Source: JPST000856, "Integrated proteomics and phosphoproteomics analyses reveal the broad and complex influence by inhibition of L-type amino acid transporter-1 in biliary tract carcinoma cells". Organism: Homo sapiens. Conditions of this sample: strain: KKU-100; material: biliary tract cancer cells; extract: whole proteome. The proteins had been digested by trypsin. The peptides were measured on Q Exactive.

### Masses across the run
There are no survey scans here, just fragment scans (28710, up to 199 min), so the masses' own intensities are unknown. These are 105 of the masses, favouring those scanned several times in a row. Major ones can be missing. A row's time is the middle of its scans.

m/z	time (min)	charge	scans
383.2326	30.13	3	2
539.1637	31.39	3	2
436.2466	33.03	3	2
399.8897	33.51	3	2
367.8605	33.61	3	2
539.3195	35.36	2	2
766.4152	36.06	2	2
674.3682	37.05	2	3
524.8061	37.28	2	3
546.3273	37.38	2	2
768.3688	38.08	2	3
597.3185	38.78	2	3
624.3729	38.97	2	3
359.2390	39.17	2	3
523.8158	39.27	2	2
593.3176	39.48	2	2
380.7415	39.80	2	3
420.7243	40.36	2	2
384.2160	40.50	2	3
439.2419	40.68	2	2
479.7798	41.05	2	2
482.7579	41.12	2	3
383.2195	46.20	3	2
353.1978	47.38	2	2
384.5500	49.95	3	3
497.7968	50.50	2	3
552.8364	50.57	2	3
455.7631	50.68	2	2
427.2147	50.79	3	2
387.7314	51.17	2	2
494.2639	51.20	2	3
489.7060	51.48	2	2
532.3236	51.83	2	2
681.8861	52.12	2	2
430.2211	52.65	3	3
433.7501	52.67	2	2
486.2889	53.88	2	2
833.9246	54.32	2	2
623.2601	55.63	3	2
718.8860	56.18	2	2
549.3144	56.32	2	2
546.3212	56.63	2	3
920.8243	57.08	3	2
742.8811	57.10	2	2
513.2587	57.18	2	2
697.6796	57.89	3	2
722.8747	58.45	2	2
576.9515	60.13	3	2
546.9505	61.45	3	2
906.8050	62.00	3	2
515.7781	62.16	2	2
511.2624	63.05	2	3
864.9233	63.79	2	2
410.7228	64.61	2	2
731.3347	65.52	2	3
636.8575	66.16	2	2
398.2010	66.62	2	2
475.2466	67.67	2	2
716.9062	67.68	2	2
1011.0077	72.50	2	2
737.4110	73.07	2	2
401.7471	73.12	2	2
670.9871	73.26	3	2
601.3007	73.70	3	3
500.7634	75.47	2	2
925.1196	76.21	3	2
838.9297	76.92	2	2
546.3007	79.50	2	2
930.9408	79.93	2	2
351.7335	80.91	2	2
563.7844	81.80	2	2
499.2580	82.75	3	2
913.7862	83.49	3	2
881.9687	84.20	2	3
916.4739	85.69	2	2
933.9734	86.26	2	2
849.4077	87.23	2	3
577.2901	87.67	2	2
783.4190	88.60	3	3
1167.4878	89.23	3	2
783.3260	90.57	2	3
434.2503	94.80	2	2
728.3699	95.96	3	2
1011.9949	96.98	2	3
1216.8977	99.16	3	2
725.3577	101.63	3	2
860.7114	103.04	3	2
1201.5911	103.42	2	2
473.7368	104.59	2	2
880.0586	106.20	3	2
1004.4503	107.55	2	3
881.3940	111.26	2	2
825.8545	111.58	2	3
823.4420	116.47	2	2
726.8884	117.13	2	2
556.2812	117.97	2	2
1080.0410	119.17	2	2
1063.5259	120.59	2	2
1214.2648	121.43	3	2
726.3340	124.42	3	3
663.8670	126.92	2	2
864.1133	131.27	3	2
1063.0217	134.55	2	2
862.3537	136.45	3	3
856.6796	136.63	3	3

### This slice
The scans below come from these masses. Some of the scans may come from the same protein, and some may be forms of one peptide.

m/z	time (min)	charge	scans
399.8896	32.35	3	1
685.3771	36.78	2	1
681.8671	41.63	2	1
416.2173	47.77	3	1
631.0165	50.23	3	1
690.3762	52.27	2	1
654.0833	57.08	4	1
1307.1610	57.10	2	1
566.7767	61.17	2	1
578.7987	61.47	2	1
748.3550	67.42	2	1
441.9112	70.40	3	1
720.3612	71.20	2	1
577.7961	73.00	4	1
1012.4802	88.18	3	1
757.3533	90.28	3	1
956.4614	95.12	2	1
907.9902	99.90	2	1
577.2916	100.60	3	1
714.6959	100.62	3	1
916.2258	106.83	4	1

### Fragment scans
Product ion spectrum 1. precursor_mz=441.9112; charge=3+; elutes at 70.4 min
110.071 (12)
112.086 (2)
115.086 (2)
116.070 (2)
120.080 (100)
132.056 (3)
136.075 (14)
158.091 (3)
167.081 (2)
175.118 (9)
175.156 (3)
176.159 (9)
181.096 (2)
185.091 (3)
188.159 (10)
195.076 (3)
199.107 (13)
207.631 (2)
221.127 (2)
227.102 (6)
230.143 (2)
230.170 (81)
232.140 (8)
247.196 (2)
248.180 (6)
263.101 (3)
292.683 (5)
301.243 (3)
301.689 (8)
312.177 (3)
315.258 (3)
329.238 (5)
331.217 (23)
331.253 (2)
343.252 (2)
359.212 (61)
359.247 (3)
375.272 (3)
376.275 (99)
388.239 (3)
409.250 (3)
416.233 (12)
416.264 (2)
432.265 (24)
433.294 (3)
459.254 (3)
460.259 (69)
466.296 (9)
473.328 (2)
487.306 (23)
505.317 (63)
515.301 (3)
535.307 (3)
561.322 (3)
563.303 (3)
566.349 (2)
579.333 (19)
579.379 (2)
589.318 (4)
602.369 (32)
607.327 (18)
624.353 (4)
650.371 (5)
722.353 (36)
Assigned peaks: immonium F at 120.080, internal PE-CO at 199.107, internal PE at 227.102, cleaved tag at 230.170, internal FD at 263.101, y3-H2O++ at 292.683, y3++ at 301.689, a1 at 331.217, b1 at 359.212, y1-NH3 at 359.247, y1 at 376.275, a2 at 432.265, b2 at 460.259, y2-H2O at 487.306, y2 at 505.317, a3 at 579.333, b3-H2O at 589.318, y3 at 602.369, b3 at 607.327, b4 at 722.353
Peptide candidates: {"(+229.16)-ETFDPEK(+229.16)": 0.98}
Source protein: Coatomer subunit alpha (COPA, P53621)

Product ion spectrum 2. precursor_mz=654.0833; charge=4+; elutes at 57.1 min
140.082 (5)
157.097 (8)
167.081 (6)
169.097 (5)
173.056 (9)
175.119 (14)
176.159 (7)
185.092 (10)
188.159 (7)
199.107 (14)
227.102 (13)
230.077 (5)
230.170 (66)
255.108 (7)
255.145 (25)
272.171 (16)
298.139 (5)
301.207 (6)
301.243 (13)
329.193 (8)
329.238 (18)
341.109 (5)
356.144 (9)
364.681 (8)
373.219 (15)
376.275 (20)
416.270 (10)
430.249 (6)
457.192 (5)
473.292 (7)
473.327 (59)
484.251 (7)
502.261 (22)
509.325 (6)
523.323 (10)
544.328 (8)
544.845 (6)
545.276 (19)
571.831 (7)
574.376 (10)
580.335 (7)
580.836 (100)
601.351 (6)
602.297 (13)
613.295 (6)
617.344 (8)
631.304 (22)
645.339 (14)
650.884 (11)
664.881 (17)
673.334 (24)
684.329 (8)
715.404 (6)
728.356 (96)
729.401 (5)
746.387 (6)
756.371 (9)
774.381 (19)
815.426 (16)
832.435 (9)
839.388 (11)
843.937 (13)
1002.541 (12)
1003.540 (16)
Assigned peaks: internal PA at 169.097, internal GD at 173.056, y1 at 175.119, internal TP at 199.107, internal PE at 227.102, internal GDG at 230.077, cleaved tag at 230.170, y2-NH3 at 255.145, y2 at 272.171, internal PAE at 298.139, a1 at 301.243, b1 at 329.238, internal PEE at 356.144, y6++ at 364.681, y3 at 373.219, b2 at 416.270, internal PEET at 457.192, internal K(+229.16)D at 473.292, y4-H2O at 484.251, y4 at 502.261, b6++ at 523.323, b3 at 544.328, b7-H2O++ at 571.831, b7++ at 580.836, b4 at 601.351, y5-H2O at 613.295, internal GSK(+229.16)D at 617.344, y5 at 631.304, b9++ at 664.881, y6 at 728.356, b10++ at 729.401, b12++ at 815.426, y7-NH3 at 839.388, b13++ at 843.937
Peptide candidates: {"(+229.16)-VSQGSK(+229.16)DPAEGDGAQPEETPR": 0.99}
Source protein: Neutral alpha-glucosidase AB (GANAB, Q14697)

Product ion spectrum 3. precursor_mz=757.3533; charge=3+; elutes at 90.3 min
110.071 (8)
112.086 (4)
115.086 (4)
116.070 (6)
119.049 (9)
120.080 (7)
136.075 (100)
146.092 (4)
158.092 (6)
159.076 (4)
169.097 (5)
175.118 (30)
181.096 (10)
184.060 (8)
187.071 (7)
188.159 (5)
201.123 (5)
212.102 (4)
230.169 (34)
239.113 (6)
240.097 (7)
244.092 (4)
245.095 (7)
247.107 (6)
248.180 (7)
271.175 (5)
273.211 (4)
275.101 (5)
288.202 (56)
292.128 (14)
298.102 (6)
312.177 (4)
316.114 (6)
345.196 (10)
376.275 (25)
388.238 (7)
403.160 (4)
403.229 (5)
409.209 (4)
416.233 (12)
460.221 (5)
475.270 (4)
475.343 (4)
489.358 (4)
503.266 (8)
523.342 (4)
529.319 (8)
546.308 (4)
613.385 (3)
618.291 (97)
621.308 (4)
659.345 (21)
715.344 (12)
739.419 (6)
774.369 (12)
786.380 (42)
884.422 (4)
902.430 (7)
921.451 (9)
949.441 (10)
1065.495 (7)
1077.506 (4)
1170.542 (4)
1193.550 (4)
Assigned peaks: immonium R-NH3 at 112.086, immonium Y at 136.075, y1-NH3 at 158.092, internal DA-CO at 159.076, internal PA at 169.097, y1 at 175.118, internal DA at 187.071, cleaved tag at 230.169, internal QD at 244.092, y2-NH3 at 271.175, y2 at 288.202, internal YQ at 292.128, a2 at 388.238, y3 at 403.229, b2 at 416.233, internal PAYQ at 460.221, a3 at 475.270, b3 at 503.266, b4 at 618.291, y6 at 659.345, b5 at 715.344, y7 at 774.369, b6 at 786.380, y8-H2O at 884.422, y8 at 902.430, a7 at 921.451, b7 at 949.441, y9 at 1065.495, b8 at 1077.506, y10 at 1193.550
Peptide candidates: {"(+229.16)-GESDPAYQQYQDAANN(+0.98)LR": 0.99}
Source protein: Protein disulfide-isomerase A4 (PDIA4, P13667)

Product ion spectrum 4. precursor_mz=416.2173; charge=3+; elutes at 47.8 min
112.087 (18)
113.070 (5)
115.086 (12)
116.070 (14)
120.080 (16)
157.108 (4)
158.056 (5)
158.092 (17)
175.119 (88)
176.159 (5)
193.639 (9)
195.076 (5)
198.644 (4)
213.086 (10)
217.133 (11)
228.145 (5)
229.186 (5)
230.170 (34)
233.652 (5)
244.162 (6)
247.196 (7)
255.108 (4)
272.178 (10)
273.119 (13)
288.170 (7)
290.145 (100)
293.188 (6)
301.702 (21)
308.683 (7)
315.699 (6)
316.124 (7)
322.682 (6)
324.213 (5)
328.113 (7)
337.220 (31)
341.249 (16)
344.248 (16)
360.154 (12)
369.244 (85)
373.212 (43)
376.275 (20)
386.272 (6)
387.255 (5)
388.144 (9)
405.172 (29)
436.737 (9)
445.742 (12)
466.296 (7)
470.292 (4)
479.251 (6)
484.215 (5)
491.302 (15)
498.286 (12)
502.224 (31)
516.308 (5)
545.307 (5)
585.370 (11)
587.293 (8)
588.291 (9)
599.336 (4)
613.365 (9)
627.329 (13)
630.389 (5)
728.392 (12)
Assigned peaks: immonium R-NH3 at 112.087, immonium F at 120.080, y1-H2O at 157.108, y1-NH3 at 158.092, y1 at 175.119, b1++ at 193.639, internal DP at 213.086, cleaved tag at 230.170, b2-NH3++ at 233.652, y2-NH3 at 273.119, y2 at 290.145, b3++ at 315.699, internal DPN(+0.98) at 328.113, internal PFD at 360.154, b4++ at 373.212, b1 at 386.272, y3-NH3 at 388.144, y3 at 405.172, b2-NH3 at 466.296, b6++ at 479.251, y4-H2O at 484.215, y4 at 502.224, b3-NH3 at 613.365, b3 at 630.389, b4-NH3 at 728.392
Peptide candidates: {"(+229.16)-RPFDPN(+0.98)DR": 0.99}
Source protein: Serine/arginine-rich splicing factor 7 (SRSF7, Q16629)

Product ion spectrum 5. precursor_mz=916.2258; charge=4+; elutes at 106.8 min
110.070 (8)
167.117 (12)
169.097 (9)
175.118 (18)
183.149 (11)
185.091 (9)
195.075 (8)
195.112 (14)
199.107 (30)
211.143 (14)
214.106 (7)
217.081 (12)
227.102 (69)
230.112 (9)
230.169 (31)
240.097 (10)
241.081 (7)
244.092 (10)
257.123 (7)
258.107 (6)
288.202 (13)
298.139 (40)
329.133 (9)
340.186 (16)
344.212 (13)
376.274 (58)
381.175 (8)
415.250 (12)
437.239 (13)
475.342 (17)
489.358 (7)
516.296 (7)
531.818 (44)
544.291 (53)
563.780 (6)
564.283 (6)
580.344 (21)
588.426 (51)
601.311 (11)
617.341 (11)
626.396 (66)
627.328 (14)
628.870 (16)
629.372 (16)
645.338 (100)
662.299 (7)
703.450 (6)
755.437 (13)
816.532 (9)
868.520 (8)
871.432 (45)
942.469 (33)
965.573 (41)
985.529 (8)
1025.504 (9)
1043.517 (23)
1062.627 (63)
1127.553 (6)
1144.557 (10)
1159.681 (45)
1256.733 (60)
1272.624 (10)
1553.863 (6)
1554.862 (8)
Assigned peaks: -
Peptide candidates: no reliable match

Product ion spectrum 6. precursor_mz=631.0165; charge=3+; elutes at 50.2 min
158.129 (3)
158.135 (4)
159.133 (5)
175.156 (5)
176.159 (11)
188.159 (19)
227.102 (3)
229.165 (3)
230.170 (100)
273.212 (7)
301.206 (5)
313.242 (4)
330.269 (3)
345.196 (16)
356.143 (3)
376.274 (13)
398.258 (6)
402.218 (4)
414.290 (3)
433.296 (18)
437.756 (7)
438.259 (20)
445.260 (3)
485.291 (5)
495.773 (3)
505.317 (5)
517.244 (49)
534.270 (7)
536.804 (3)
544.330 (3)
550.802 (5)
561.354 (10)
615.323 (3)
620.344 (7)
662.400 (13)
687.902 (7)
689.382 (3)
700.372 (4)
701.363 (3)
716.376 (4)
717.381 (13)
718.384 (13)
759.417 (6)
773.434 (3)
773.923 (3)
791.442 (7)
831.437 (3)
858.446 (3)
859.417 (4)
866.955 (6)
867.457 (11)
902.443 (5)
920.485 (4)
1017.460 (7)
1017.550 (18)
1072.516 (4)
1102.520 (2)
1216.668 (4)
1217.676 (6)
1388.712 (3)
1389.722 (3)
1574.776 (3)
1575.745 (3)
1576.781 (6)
Assigned peaks: cleaved tag at 230.170, b1 at 345.196, internal PEE at 356.143, y1 at 376.274, b2 at 402.218, y2 at 433.296, b4++ at 437.756, b3 at 517.244, y3-NH3 at 544.330, b6++ at 550.802, y3 at 561.354, b7++ at 615.323, y4 at 662.400, y8++ at 687.902, y5-H2O at 773.434, y10++ at 773.923, y5 at 791.442, y6 at 920.485
Peptide candidates: {"(+229.16)-DGDK(+229.16)PEETQGK(+229.16)": 0.99}
Source protein: Neutral alpha-glucosidase AB (GANAB, Q14697)

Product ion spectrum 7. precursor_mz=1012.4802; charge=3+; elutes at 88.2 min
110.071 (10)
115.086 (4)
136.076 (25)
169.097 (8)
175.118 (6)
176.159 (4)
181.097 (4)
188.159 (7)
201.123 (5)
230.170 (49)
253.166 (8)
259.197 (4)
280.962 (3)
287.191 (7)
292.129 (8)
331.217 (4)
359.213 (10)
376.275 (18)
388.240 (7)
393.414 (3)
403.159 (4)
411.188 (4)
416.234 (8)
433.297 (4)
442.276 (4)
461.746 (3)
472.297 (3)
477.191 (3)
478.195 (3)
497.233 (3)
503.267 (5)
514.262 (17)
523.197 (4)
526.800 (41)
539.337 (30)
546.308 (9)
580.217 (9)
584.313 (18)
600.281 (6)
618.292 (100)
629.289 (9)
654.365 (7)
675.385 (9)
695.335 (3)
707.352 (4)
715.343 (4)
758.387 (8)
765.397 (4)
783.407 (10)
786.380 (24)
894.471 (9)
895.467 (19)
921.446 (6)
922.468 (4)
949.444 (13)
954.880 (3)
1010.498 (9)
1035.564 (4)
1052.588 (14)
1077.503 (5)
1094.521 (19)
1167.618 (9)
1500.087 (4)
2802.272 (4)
Relative to scan 3, this peptide measures about 765.38 Da heavier. Shared peaks include scan 3's b2, b3, b4, b5, b6, b7 and b8.
Assigned peaks: immonium Y at 136.076, internal PA at 169.097, cleaved tag at 230.170, a1 at 259.197, b1 at 287.191, internal YQ at 292.129, y1 at 376.275, a2 at 388.240, b2 at 416.234, y5-NH3++ at 461.746, internal YQDA at 478.195, b3 at 503.267, internal N(+0.98)LRE at 514.262, y6++ at 526.800, y2 at 539.337, y7++ at 584.313, b4-H2O at 600.281, b4 at 618.292, y3 at 654.365, b5 at 715.343, a6 at 758.387, y4-H2O at 765.397, y4 at 783.407, b6 at 786.380, a7 at 921.446, b7 at 949.444, y6-NH3 at 1035.564, y6 at 1052.588, b8 at 1077.503, y7 at 1167.618
Peptide candidates: {"(+229.16)-GESDPAYQQYQDAAN(+0.98)N(+0.98)LREDYK(+229.16)": 0.90}
Source protein: Protein disulfide-isomerase A4 (PDIA4, P13667)

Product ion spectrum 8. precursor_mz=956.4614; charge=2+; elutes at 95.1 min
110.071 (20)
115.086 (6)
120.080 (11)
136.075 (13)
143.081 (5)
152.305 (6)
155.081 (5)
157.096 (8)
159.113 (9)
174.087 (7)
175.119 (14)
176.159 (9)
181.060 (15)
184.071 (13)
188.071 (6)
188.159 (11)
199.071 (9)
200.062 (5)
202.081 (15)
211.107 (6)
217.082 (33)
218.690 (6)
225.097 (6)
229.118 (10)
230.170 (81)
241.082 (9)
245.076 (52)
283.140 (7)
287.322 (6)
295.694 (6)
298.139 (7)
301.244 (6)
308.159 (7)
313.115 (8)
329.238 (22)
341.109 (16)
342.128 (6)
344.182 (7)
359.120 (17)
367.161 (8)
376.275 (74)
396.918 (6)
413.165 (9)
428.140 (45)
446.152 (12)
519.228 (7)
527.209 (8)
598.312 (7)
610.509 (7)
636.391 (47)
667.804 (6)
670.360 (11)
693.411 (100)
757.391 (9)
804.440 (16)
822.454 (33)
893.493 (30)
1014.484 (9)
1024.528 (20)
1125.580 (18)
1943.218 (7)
Assigned peaks: immonium Y at 136.075, internal GP at 155.081, internal NS-CO at 174.087, internal NS-H2O at 184.071, internal NS at 202.081, internal VE-H2O at 211.107, a2 at 217.082, internal VE at 229.118, cleaved tag at 230.170, b2 at 245.076, b3-H2O at 341.109, internal ELT at 344.182, b3 at 359.120, y1 at 376.275, b4-H2O at 428.140, b4 at 446.152, b5-H2O at 527.209, y3 at 636.391, y4 at 693.411, y5-H2O at 804.440, y5 at 822.454, y6 at 893.493, y7 at 1024.528, y8 at 1125.580
Peptide candidates: {"DENSVELTMAEGPYK(+229.16)": 0.99}
Source protein: Neutral alpha-glucosidase AB (GANAB, Q14697)

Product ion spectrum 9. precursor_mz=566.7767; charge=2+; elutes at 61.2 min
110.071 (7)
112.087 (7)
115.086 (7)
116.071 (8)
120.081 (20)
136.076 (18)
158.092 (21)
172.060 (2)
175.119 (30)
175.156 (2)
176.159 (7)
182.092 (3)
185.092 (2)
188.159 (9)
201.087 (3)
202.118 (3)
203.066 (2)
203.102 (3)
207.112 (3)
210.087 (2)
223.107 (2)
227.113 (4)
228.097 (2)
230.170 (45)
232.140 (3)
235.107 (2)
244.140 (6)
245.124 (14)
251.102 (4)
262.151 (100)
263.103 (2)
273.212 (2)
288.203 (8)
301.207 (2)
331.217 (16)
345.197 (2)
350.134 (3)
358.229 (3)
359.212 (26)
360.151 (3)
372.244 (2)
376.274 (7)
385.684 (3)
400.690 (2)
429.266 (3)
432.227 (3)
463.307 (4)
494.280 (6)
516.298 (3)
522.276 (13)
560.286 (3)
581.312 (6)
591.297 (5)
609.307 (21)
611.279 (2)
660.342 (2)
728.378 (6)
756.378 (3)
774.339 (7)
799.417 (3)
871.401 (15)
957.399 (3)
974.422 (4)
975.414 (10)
Assigned peaks: immonium R-NH3 at 112.087, immonium F at 120.081, immonium Y at 136.076, y1-NH3 at 158.092, y1 at 175.119, internal DS at 203.066, internal SF-CO at 207.112, internal YS-CO at 223.107, cleaved tag at 230.170, internal SF at 235.107, y2-H2O at 244.140, y2-NH3 at 245.124, internal YS at 251.102, y2 at 262.151, internal FD at 263.103, a1 at 331.217, internal SFD at 350.134, b1 at 359.212, y3-NH3 at 360.151, a2 at 494.280, b2 at 522.276, a3 at 581.312, b3-H2O at 591.297, b3 at 609.307, y5 at 611.279, a4 at 728.378, b4 at 756.378, y6 at 774.339, b5 at 871.401
Peptide candidates: {"(+229.16)-EYSFDSR": 0.99}
Source protein: Clustered mitochondria protein homolog (CLUH, O75153)

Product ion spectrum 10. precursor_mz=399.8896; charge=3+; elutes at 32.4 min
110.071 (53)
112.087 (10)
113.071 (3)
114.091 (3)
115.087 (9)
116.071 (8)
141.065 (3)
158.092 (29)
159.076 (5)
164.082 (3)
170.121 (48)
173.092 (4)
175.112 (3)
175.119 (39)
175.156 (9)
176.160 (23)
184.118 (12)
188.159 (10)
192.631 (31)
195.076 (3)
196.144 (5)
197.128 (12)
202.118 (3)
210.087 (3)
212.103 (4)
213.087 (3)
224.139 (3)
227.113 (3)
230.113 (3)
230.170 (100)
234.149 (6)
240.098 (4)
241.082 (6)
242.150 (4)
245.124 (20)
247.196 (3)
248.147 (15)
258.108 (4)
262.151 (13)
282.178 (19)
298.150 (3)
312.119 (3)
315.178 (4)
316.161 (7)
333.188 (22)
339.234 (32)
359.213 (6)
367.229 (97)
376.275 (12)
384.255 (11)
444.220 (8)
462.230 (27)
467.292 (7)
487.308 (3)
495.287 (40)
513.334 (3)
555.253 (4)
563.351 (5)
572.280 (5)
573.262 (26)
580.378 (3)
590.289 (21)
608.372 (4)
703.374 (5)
Assigned peaks: immonium H at 110.071, immonium R-NH3 at 112.087, internal AS-H2O at 141.065, y1-NH3 at 158.092, internal AS at 159.076, y1 at 175.119, b1++ at 184.118, internal QE-CO at 230.113, cleaved tag at 230.170, internal QE-H2O at 240.098, internal QL at 242.150, y2-NH3 at 245.124, b2++ at 248.147, internal QE at 258.108, y2 at 262.151, y3-H2O at 315.178, y3-NH3 at 316.161, y3 at 333.188, a1 at 339.234, b1 at 367.229, y4-H2O at 444.220, y4 at 462.230, a2 at 467.292, b2 at 495.287, y5-H2O at 572.280, y5-NH3 at 573.262, a3 at 580.378, y5 at 590.289, b3 at 608.372, y6 at 703.374
Peptide candidates: {"(+229.16)-HQLQEASR": 0.99}
Source protein: Clustered mitochondria protein homolog (CLUH, O75153)

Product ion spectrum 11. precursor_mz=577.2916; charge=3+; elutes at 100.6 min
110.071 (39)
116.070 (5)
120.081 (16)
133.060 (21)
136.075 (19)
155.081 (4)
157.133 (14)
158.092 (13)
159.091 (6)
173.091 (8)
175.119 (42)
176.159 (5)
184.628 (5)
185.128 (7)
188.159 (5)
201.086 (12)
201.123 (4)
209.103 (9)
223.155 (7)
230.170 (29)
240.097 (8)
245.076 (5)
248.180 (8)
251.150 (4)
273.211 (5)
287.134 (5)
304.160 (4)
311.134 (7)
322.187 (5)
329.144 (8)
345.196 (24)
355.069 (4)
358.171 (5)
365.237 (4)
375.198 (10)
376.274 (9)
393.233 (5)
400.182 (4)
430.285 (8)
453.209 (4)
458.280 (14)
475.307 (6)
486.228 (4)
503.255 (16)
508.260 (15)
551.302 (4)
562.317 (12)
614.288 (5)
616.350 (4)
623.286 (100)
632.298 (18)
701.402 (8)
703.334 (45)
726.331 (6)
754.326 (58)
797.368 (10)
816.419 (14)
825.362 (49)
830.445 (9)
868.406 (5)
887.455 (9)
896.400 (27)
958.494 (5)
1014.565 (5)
Assigned peaks: immonium H at 110.071, y1 at 133.060, a2 at 201.123, cleaved tag at 230.170, b4 at 701.402, b5 at 830.445, b7 at 1014.565
Peptide candidates: {"DIK(+229.16)DEIAHISDMN": 0.45}
Source protein: Inhibitor of nuclear factor kappa-B kinase-interacting protein (IKBIP, Q70UQ0), if the peptide is right

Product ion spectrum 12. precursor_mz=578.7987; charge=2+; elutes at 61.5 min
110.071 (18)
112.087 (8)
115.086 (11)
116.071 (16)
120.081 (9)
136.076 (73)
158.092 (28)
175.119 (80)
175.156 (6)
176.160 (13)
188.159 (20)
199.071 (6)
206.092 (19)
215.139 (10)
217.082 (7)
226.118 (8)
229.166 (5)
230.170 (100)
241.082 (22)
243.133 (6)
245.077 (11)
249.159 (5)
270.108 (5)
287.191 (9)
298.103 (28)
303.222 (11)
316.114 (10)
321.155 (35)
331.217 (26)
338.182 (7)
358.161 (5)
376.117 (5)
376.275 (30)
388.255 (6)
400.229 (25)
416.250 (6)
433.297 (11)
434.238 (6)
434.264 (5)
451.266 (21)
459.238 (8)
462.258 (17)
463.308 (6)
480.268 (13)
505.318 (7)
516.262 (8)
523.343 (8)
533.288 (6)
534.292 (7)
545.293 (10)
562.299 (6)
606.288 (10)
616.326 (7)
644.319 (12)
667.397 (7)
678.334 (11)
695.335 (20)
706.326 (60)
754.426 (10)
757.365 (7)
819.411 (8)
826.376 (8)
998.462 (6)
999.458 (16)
Assigned peaks: immonium R-NH3 at 112.087, immonium Y at 136.076, y1-NH3 at 158.092, y1 at 175.119, internal EI-CO at 215.139, internal N(+0.98)E-CO at 217.082, cleaved tag at 230.170, internal EI at 243.133, internal N(+0.98)E at 245.077, a1 at 303.222, y2-NH3 at 321.155, b1 at 331.217, y2 at 338.182, internal N(+0.98)EI at 358.161, internal MN(+0.98)E at 376.117, y3-NH3 at 434.238, a2 at 434.264, y3 at 451.266, b2 at 462.258, y4-H2O at 562.299, a4 at 678.334, y5 at 695.335, b4 at 706.326, b5 at 819.411, y6 at 826.376
Peptide candidates: {"(+229.16)-TMN(+0.98)EIYR": 0.95}
Source protein: Clustered mitochondria protein homolog (CLUH, O75153)

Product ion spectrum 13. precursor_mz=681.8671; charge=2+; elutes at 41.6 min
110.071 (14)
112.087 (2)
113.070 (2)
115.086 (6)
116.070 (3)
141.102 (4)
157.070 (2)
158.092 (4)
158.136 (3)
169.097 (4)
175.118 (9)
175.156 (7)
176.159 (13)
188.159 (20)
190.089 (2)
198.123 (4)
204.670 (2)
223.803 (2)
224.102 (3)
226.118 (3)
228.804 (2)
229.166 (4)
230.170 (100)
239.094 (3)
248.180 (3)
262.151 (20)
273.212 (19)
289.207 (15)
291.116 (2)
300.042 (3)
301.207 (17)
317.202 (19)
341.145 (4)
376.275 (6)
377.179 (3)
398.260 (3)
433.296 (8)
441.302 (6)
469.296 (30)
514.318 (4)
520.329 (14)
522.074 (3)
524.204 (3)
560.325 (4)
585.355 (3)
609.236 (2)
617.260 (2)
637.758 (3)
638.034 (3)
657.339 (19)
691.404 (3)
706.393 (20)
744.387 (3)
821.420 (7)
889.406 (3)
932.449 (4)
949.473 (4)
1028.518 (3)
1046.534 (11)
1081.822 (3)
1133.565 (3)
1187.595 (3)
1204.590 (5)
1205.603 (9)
Assigned peaks: cleaved tag at 230.170, a1 at 289.207, b1 at 317.202, internal PQN(+0.98) at 341.145, y1 at 376.275, y2 at 433.296, a3 at 514.318, y3 at 520.329, b4 at 657.339, y5 at 706.393, y6 at 821.420, y7-NH3 at 932.449, y7 at 949.473, y8-H2O at 1028.518, y8 at 1046.534
Peptide candidates: {"(+229.16)-SPQN(+0.98)GESGK(+229.16)": 0.99}
Source protein: Double-stranded RNA-binding protein Staufen homolog 2 (STAU2, Q9NUL3)

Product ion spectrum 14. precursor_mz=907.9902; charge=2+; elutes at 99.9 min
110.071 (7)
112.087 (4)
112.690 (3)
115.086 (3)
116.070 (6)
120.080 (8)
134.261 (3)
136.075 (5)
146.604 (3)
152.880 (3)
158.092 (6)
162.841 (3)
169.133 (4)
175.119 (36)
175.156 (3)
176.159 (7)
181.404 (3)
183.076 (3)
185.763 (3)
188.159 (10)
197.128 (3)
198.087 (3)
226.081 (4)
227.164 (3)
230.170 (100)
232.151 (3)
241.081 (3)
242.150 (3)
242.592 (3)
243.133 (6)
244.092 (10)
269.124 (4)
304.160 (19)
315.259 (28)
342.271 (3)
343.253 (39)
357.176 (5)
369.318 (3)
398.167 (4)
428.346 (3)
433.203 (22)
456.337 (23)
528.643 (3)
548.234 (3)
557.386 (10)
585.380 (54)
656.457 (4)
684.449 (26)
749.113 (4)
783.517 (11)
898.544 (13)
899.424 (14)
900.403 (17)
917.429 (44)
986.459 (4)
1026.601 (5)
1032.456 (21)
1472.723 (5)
Assigned peaks: immonium R-NH3 at 112.087, y1-NH3 at 158.092, y1 at 175.119, cleaved tag at 230.170, internal QI at 242.150, internal LE at 243.133, internal N(+0.98)Q at 244.092, y2 at 304.160, a1 at 315.259, b1 at 343.253, internal N(+0.98)QI at 357.176, a2 at 428.346, y3 at 433.203, b2 at 456.337, y4 at 548.234, a3 at 557.386, b3 at 585.380, a4 at 656.457, b4 at 684.449, b5 at 783.517, b6 at 898.544, y7-H2O at 899.424, y7-NH3 at 900.403, y7 at 917.429, b7 at 1026.601, y8 at 1032.456, y12 at 1472.723
Peptide candidates: {"(+229.16)-ILEVVN(+0.98)QIQDEER": 0.99}
Source protein: Endonuclease domain-containing 1 protein (ENDOD1, O94919)

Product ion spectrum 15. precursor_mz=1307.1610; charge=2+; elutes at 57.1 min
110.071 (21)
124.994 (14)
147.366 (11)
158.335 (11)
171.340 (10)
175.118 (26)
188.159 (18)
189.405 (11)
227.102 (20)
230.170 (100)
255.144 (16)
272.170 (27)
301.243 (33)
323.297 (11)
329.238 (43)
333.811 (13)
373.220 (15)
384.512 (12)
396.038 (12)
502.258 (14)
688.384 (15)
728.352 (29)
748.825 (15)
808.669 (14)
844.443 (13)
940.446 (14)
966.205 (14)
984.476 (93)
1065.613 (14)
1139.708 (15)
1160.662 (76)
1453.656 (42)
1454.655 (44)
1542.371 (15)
The same neutral mass as scan 2, at another charge and at about the same time. The peaks in common include that scan's b1, y1, y2, y3, y4 and y6.
Assigned peaks: y1 at 175.118, internal PE at 227.102, cleaved tag at 230.170, y2-NH3 at 255.144, y2 at 272.170, a1 at 301.243, b1 at 329.238, y3 at 373.220, y4 at 502.258, b5 at 688.384, y6 at 728.352, y9 at 984.476, b7 at 1160.662, y14 at 1453.656, y14 13C at 1454.655
Peptide candidates: {"(+229.16)-VSQGSK(+229.16)DPAEGDGAQPEETPR": 0.90}
Source protein: Neutral alpha-glucosidase AB (GANAB, Q14697)

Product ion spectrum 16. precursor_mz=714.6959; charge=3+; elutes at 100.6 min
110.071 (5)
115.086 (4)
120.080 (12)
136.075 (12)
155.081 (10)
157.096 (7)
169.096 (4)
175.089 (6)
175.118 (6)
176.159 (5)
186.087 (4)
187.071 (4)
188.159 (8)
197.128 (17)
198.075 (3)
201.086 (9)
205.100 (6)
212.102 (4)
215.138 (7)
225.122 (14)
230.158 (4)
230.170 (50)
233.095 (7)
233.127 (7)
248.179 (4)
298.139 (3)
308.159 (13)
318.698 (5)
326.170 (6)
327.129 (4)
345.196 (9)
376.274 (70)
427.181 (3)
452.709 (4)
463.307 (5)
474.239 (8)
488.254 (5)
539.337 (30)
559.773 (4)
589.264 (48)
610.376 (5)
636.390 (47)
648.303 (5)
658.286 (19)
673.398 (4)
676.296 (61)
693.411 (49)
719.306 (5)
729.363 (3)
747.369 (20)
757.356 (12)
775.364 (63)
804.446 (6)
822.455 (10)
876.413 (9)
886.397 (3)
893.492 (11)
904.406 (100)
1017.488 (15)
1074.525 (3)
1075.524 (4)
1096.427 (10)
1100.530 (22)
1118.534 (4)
Compared with scan 8, the neutral mass is about 230.16 Da heavier. Shared peaks include scan 8's y1, y3, y4, y5 and y6. Moved by the same mass: that scan's b3 to 589.264, b4 to 676.296.
Assigned peaks: immonium Y at 136.075, internal GP at 155.081, internal EG at 187.071, internal LT-H2O at 197.128, internal AE at 201.086, internal TM-CO at 205.100, internal LT at 215.138, cleaved tag at 230.170, internal TM at 233.095, y3++ at 318.698, b1 at 345.196, y1 at 376.274, b2 at 474.239, y2 at 539.337, b3 at 589.264, y3 at 636.390, a4 at 648.303, b4-H2O at 658.286, b4 at 676.296, y4 at 693.411, a5 at 747.369, b5-H2O at 757.356, b5 at 775.364, y5-H2O at 804.446, y5 at 822.455, a6 at 876.413, b6-H2O at 886.397, y6 at 893.492, b6 at 904.406, b7 at 1017.488, b8-H2O at 1100.530, b8 at 1118.534
Peptide candidates: {"(+229.16)-DEN(+0.98)SVELTMAEGPYK(+229.16)": 0.99}
Source protein: Neutral alpha-glucosidase AB (GANAB, Q14697)

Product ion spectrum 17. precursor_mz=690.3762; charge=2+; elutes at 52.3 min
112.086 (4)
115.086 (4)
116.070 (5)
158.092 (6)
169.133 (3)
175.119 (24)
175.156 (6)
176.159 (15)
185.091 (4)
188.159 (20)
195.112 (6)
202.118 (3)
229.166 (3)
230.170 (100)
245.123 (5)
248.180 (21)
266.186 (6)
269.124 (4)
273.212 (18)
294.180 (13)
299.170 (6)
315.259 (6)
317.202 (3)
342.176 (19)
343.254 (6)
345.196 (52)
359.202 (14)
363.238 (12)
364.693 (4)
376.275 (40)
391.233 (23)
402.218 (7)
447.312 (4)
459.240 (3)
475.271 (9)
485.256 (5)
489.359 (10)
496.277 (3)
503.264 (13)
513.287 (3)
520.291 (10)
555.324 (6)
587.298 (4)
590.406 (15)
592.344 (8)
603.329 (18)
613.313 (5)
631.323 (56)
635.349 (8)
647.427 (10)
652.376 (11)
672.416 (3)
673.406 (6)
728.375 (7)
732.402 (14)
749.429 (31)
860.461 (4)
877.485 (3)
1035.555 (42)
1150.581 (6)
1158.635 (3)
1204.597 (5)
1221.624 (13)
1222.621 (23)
Assigned peaks: immonium R-NH3 at 112.086, y1-NH3 at 158.092, y1 at 175.119, internal PS at 185.091, internal PP at 195.112, cleaved tag at 230.170, y2-NH3 at 245.123, internal PPV at 294.180, a1 at 317.202, y3-NH3 at 342.176, b1 at 345.196, y3 at 359.202, internal PPPV at 391.233, b2 at 402.218, a3 at 475.271, b3-H2O at 485.256, b3 at 503.264, y5 at 555.324, a4 at 603.329, b4-H2O at 613.313, b4 at 631.323, y6-NH3 at 635.349, y6 at 652.376, b5 at 728.375, y7-NH3 at 732.402, y7 at 749.429, y8-NH3 at 860.461, y8 at 877.485, y10 at 1035.555
Peptide candidates: {"(+229.16)-N(+0.98)GTQPPPVPSR": 0.99}
Source protein: PTB domain-containing engulfment adapter protein 1 (GULP1, Q9UBP9)

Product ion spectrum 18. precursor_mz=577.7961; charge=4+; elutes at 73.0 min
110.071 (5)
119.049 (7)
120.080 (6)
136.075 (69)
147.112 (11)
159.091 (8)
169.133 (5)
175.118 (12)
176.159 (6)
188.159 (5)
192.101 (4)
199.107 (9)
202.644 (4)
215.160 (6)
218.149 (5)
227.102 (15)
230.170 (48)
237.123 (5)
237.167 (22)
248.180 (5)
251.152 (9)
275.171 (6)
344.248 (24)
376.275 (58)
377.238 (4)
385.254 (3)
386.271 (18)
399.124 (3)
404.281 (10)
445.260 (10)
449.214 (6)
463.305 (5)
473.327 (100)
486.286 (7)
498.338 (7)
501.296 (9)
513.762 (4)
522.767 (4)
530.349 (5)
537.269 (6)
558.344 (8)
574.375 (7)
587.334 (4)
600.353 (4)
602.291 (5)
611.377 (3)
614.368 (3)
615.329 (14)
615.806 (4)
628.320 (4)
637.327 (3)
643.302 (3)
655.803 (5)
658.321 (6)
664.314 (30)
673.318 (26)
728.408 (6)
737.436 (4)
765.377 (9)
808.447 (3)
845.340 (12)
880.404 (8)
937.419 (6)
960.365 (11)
Assigned peaks: immonium Y at 136.075, immonium W at 159.091, internal TP at 199.107, internal PE at 227.102, cleaved tag at 230.170, y2++ at 237.167, b2++ at 251.152, y1 at 376.275, b1 at 386.271, b8+++ at 449.214, y2 at 473.327, b2 at 501.296, b6-H2O++ at 513.762, b6++ at 522.767, y3 at 574.375, b7++ at 615.806, b8-H2O++ at 664.314, b8++ at 673.318, y4 at 737.436
Peptide candidates: {"(+229.16)-RN(+0.98)REEEWDPEYTPK(+229.16)": 0.99}
Source protein: Thyroid hormone receptor-associated protein 3 (THRAP3, Q9Y2W1)

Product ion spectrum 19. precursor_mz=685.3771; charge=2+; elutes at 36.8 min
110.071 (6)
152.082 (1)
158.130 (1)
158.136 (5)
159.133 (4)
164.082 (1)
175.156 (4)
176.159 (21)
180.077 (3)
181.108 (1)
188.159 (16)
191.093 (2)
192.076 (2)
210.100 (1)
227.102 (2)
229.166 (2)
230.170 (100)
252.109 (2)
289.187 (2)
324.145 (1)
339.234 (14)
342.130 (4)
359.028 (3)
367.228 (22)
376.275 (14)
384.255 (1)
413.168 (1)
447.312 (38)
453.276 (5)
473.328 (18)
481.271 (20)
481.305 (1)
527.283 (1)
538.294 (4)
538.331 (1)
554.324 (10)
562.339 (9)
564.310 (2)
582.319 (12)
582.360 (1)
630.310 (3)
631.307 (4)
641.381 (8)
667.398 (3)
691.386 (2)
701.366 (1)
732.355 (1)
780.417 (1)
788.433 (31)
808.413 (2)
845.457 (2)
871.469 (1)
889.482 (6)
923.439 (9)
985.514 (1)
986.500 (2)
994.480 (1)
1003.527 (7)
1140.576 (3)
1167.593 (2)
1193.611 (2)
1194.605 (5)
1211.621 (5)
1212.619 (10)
Assigned peaks: immonium H at 110.071, internal PE at 227.102, cleaved tag at 230.170, a1 at 339.234, internal PED at 342.130, b1 at 367.228, y1 at 376.275, internal PEDA at 413.168, y2 at 447.312, a2 at 453.276, b2 at 481.271, a3 at 554.324, y3 at 562.339, b3-H2O at 564.310, b3 at 582.319, y4 at 691.386, a5 at 780.417, y5 at 788.433, b5 at 808.413, y6-H2O at 871.469, y6 at 889.482, b6 at 923.439, y7-H2O at 985.514, y7-NH3 at 986.500, b7 at 994.480, y7 at 1003.527
Peptide candidates: {"(+229.16)-HNTPEDAK(+229.16)": 0.99}
Source protein: Dolichyl-diphosphooligosaccharide--protein glycosyltransferase subunit STT3A (STT3A, P46977)

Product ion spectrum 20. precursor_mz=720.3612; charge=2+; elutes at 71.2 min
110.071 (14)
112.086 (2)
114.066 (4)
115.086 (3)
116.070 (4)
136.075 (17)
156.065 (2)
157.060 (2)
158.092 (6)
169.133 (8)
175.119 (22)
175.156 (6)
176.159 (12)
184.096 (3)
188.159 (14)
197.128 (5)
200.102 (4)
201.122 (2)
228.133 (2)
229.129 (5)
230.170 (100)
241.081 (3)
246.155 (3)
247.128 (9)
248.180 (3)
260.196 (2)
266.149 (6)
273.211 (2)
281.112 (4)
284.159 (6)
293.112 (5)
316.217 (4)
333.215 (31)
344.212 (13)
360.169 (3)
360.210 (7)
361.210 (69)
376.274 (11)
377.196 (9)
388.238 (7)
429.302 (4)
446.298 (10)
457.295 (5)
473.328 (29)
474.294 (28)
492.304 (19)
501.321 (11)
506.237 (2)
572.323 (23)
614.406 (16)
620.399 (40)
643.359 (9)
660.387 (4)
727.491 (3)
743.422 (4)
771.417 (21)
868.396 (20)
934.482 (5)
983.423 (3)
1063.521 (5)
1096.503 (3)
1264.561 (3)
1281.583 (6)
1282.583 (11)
Assigned peaks: immonium R-NH3 at 112.086, immonium Y at 136.075, y1-NH3 at 158.092, y1 at 175.119, y2-NH3 at 229.129, cleaved tag at 230.170, y2 at 246.155, a1 at 316.217, b1 at 344.212, y3-NH3 at 360.169, y3 at 377.196, a2 at 429.302, b2 at 457.295, y4 at 506.237, b3 at 572.323, b4 at 643.359, a5 at 743.422, b5 at 771.417, y7 at 868.396, b6 at 934.482, y8 at 983.423, b7 at 1063.521, y9 at 1096.503
Peptide candidates: {"(+229.16)-NLDAQYEMAR": 0.99}
Source protein: Arginine/serine-rich coiled-coil protein 2 (RSRC2, Q7L4I2)

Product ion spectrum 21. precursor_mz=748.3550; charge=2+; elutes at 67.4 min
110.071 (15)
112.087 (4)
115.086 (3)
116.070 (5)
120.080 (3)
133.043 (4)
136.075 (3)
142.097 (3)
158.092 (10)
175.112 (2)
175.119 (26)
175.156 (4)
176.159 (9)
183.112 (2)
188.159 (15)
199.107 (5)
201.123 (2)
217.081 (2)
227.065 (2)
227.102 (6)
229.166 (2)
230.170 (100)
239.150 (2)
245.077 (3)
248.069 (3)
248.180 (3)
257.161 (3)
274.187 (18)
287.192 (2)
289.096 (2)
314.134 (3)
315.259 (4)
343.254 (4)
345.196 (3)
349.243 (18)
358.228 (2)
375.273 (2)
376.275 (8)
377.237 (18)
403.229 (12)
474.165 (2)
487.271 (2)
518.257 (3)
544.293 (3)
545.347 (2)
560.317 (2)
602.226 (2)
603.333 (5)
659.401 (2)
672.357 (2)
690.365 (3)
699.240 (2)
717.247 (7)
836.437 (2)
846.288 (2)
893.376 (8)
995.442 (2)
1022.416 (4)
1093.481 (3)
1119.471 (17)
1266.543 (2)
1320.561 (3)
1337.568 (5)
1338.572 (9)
Assigned peaks: immonium R-NH3 at 112.087, immonium F at 120.080, immonium C(cam) at 133.043, y1-NH3 at 158.092, y1 at 175.119, cleaved tag at 230.170, y2-NH3 at 257.161, y2 at 274.187, internal PES at 314.134, a1 at 349.243, b1 at 377.237, y3 at 403.229, internal PESC(+57.02) at 474.165, y4 at 518.257, internal PESC(+57.02)Q at 602.226, b3 at 603.333, b4-H2O at 672.357, b4 at 690.365, internal PESC(+57.02)QD at 717.247, y7 at 893.376, y8 at 1022.416, b7 at 1093.481, y9 at 1119.471
Peptide candidates: {"(+229.16)-FPESC(+57.02)QDEVR": 0.99}
Source protein: Clustered mitochondria protein homolog (CLUH, O75153)

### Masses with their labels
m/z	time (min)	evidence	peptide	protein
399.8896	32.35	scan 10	(+229.16)-HQLQEASR	CLUH
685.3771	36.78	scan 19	(+229.16)-HNTPEDAK(+229.16)	STT3A
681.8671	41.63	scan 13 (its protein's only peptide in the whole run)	(+229.16)-SPQN(+0.98)GESGK(+229.16)	STAU2 (rests on one peptide)
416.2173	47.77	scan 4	(+229.16)-RPFDPN(+0.98)DR	SRSF7
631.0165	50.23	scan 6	(+229.16)-DGDK(+229.16)PEETQGK(+229.16)	GANAB
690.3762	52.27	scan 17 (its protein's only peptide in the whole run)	(+229.16)-N(+0.98)GTQPPPVPSR	GULP1 (rests on one peptide)
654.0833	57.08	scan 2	(+229.16)-VSQGSK(+229.16)DPAEGDGAQPEETPR	GANAB
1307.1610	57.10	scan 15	(+229.16)-VSQGSK(+229.16)DPAEGDGAQPEETPR	GANAB
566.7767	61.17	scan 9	(+229.16)-EYSFDSR	CLUH
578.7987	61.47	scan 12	(+229.16)-TMN(+0.98)EIYR	CLUH
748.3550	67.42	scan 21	(+229.16)-FPESC(+57.02)QDEVR	CLUH
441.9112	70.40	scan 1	(+229.16)-ETFDPEK(+229.16)	COPA
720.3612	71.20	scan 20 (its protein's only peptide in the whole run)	(+229.16)-NLDAQYEMAR	RSRC2 (rests on one peptide)
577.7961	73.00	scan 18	(+229.16)-RN(+0.98)REEEWDPEYTPK(+229.16)	THRAP3
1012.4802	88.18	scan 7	(+229.16)-GESDPAYQQYQDAAN(+0.98)N(+0.98)LREDYK(+229.16)	PDIA4
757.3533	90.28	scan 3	(+229.16)-GESDPAYQQYQDAANN(+0.98)LR	PDIA4
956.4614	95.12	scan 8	DENSVELTMAEGPYK(+229.16)	GANAB
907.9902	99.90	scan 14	(+229.16)-ILEVVN(+0.98)QIQDEER	ENDOD1
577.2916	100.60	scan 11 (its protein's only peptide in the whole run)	DIK(+229.16)DEIAHISDMN (only a guess)	IKBIP, if the peptide is right (rests on one peptide)
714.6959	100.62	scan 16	(+229.16)-DEN(+0.98)SVELTMAEGPYK(+229.16)	GANAB
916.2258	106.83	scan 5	unknown	-

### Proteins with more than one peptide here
- Scans 2, 6, 8, 15 and 16: 3 peptides of Neutral alpha-glucosidase AB (GANAB, Q14697). These scans cover residues 134-148 and 186-217 of its 944 residues.
- Scans 3 and 7: 2 peptides of Protein disulfide-isomerase A4 (PDIA4, P13667). These scans cover residues 314-335 of its 645 residues.
- Scans 9, 10, 12 and 21: 4 peptides of Clustered mitochondria protein homolog (CLUH, O75153). These scans cover residues 728-737, 945-951, 1207-1213 and 1264-1271 of its 1309 residues.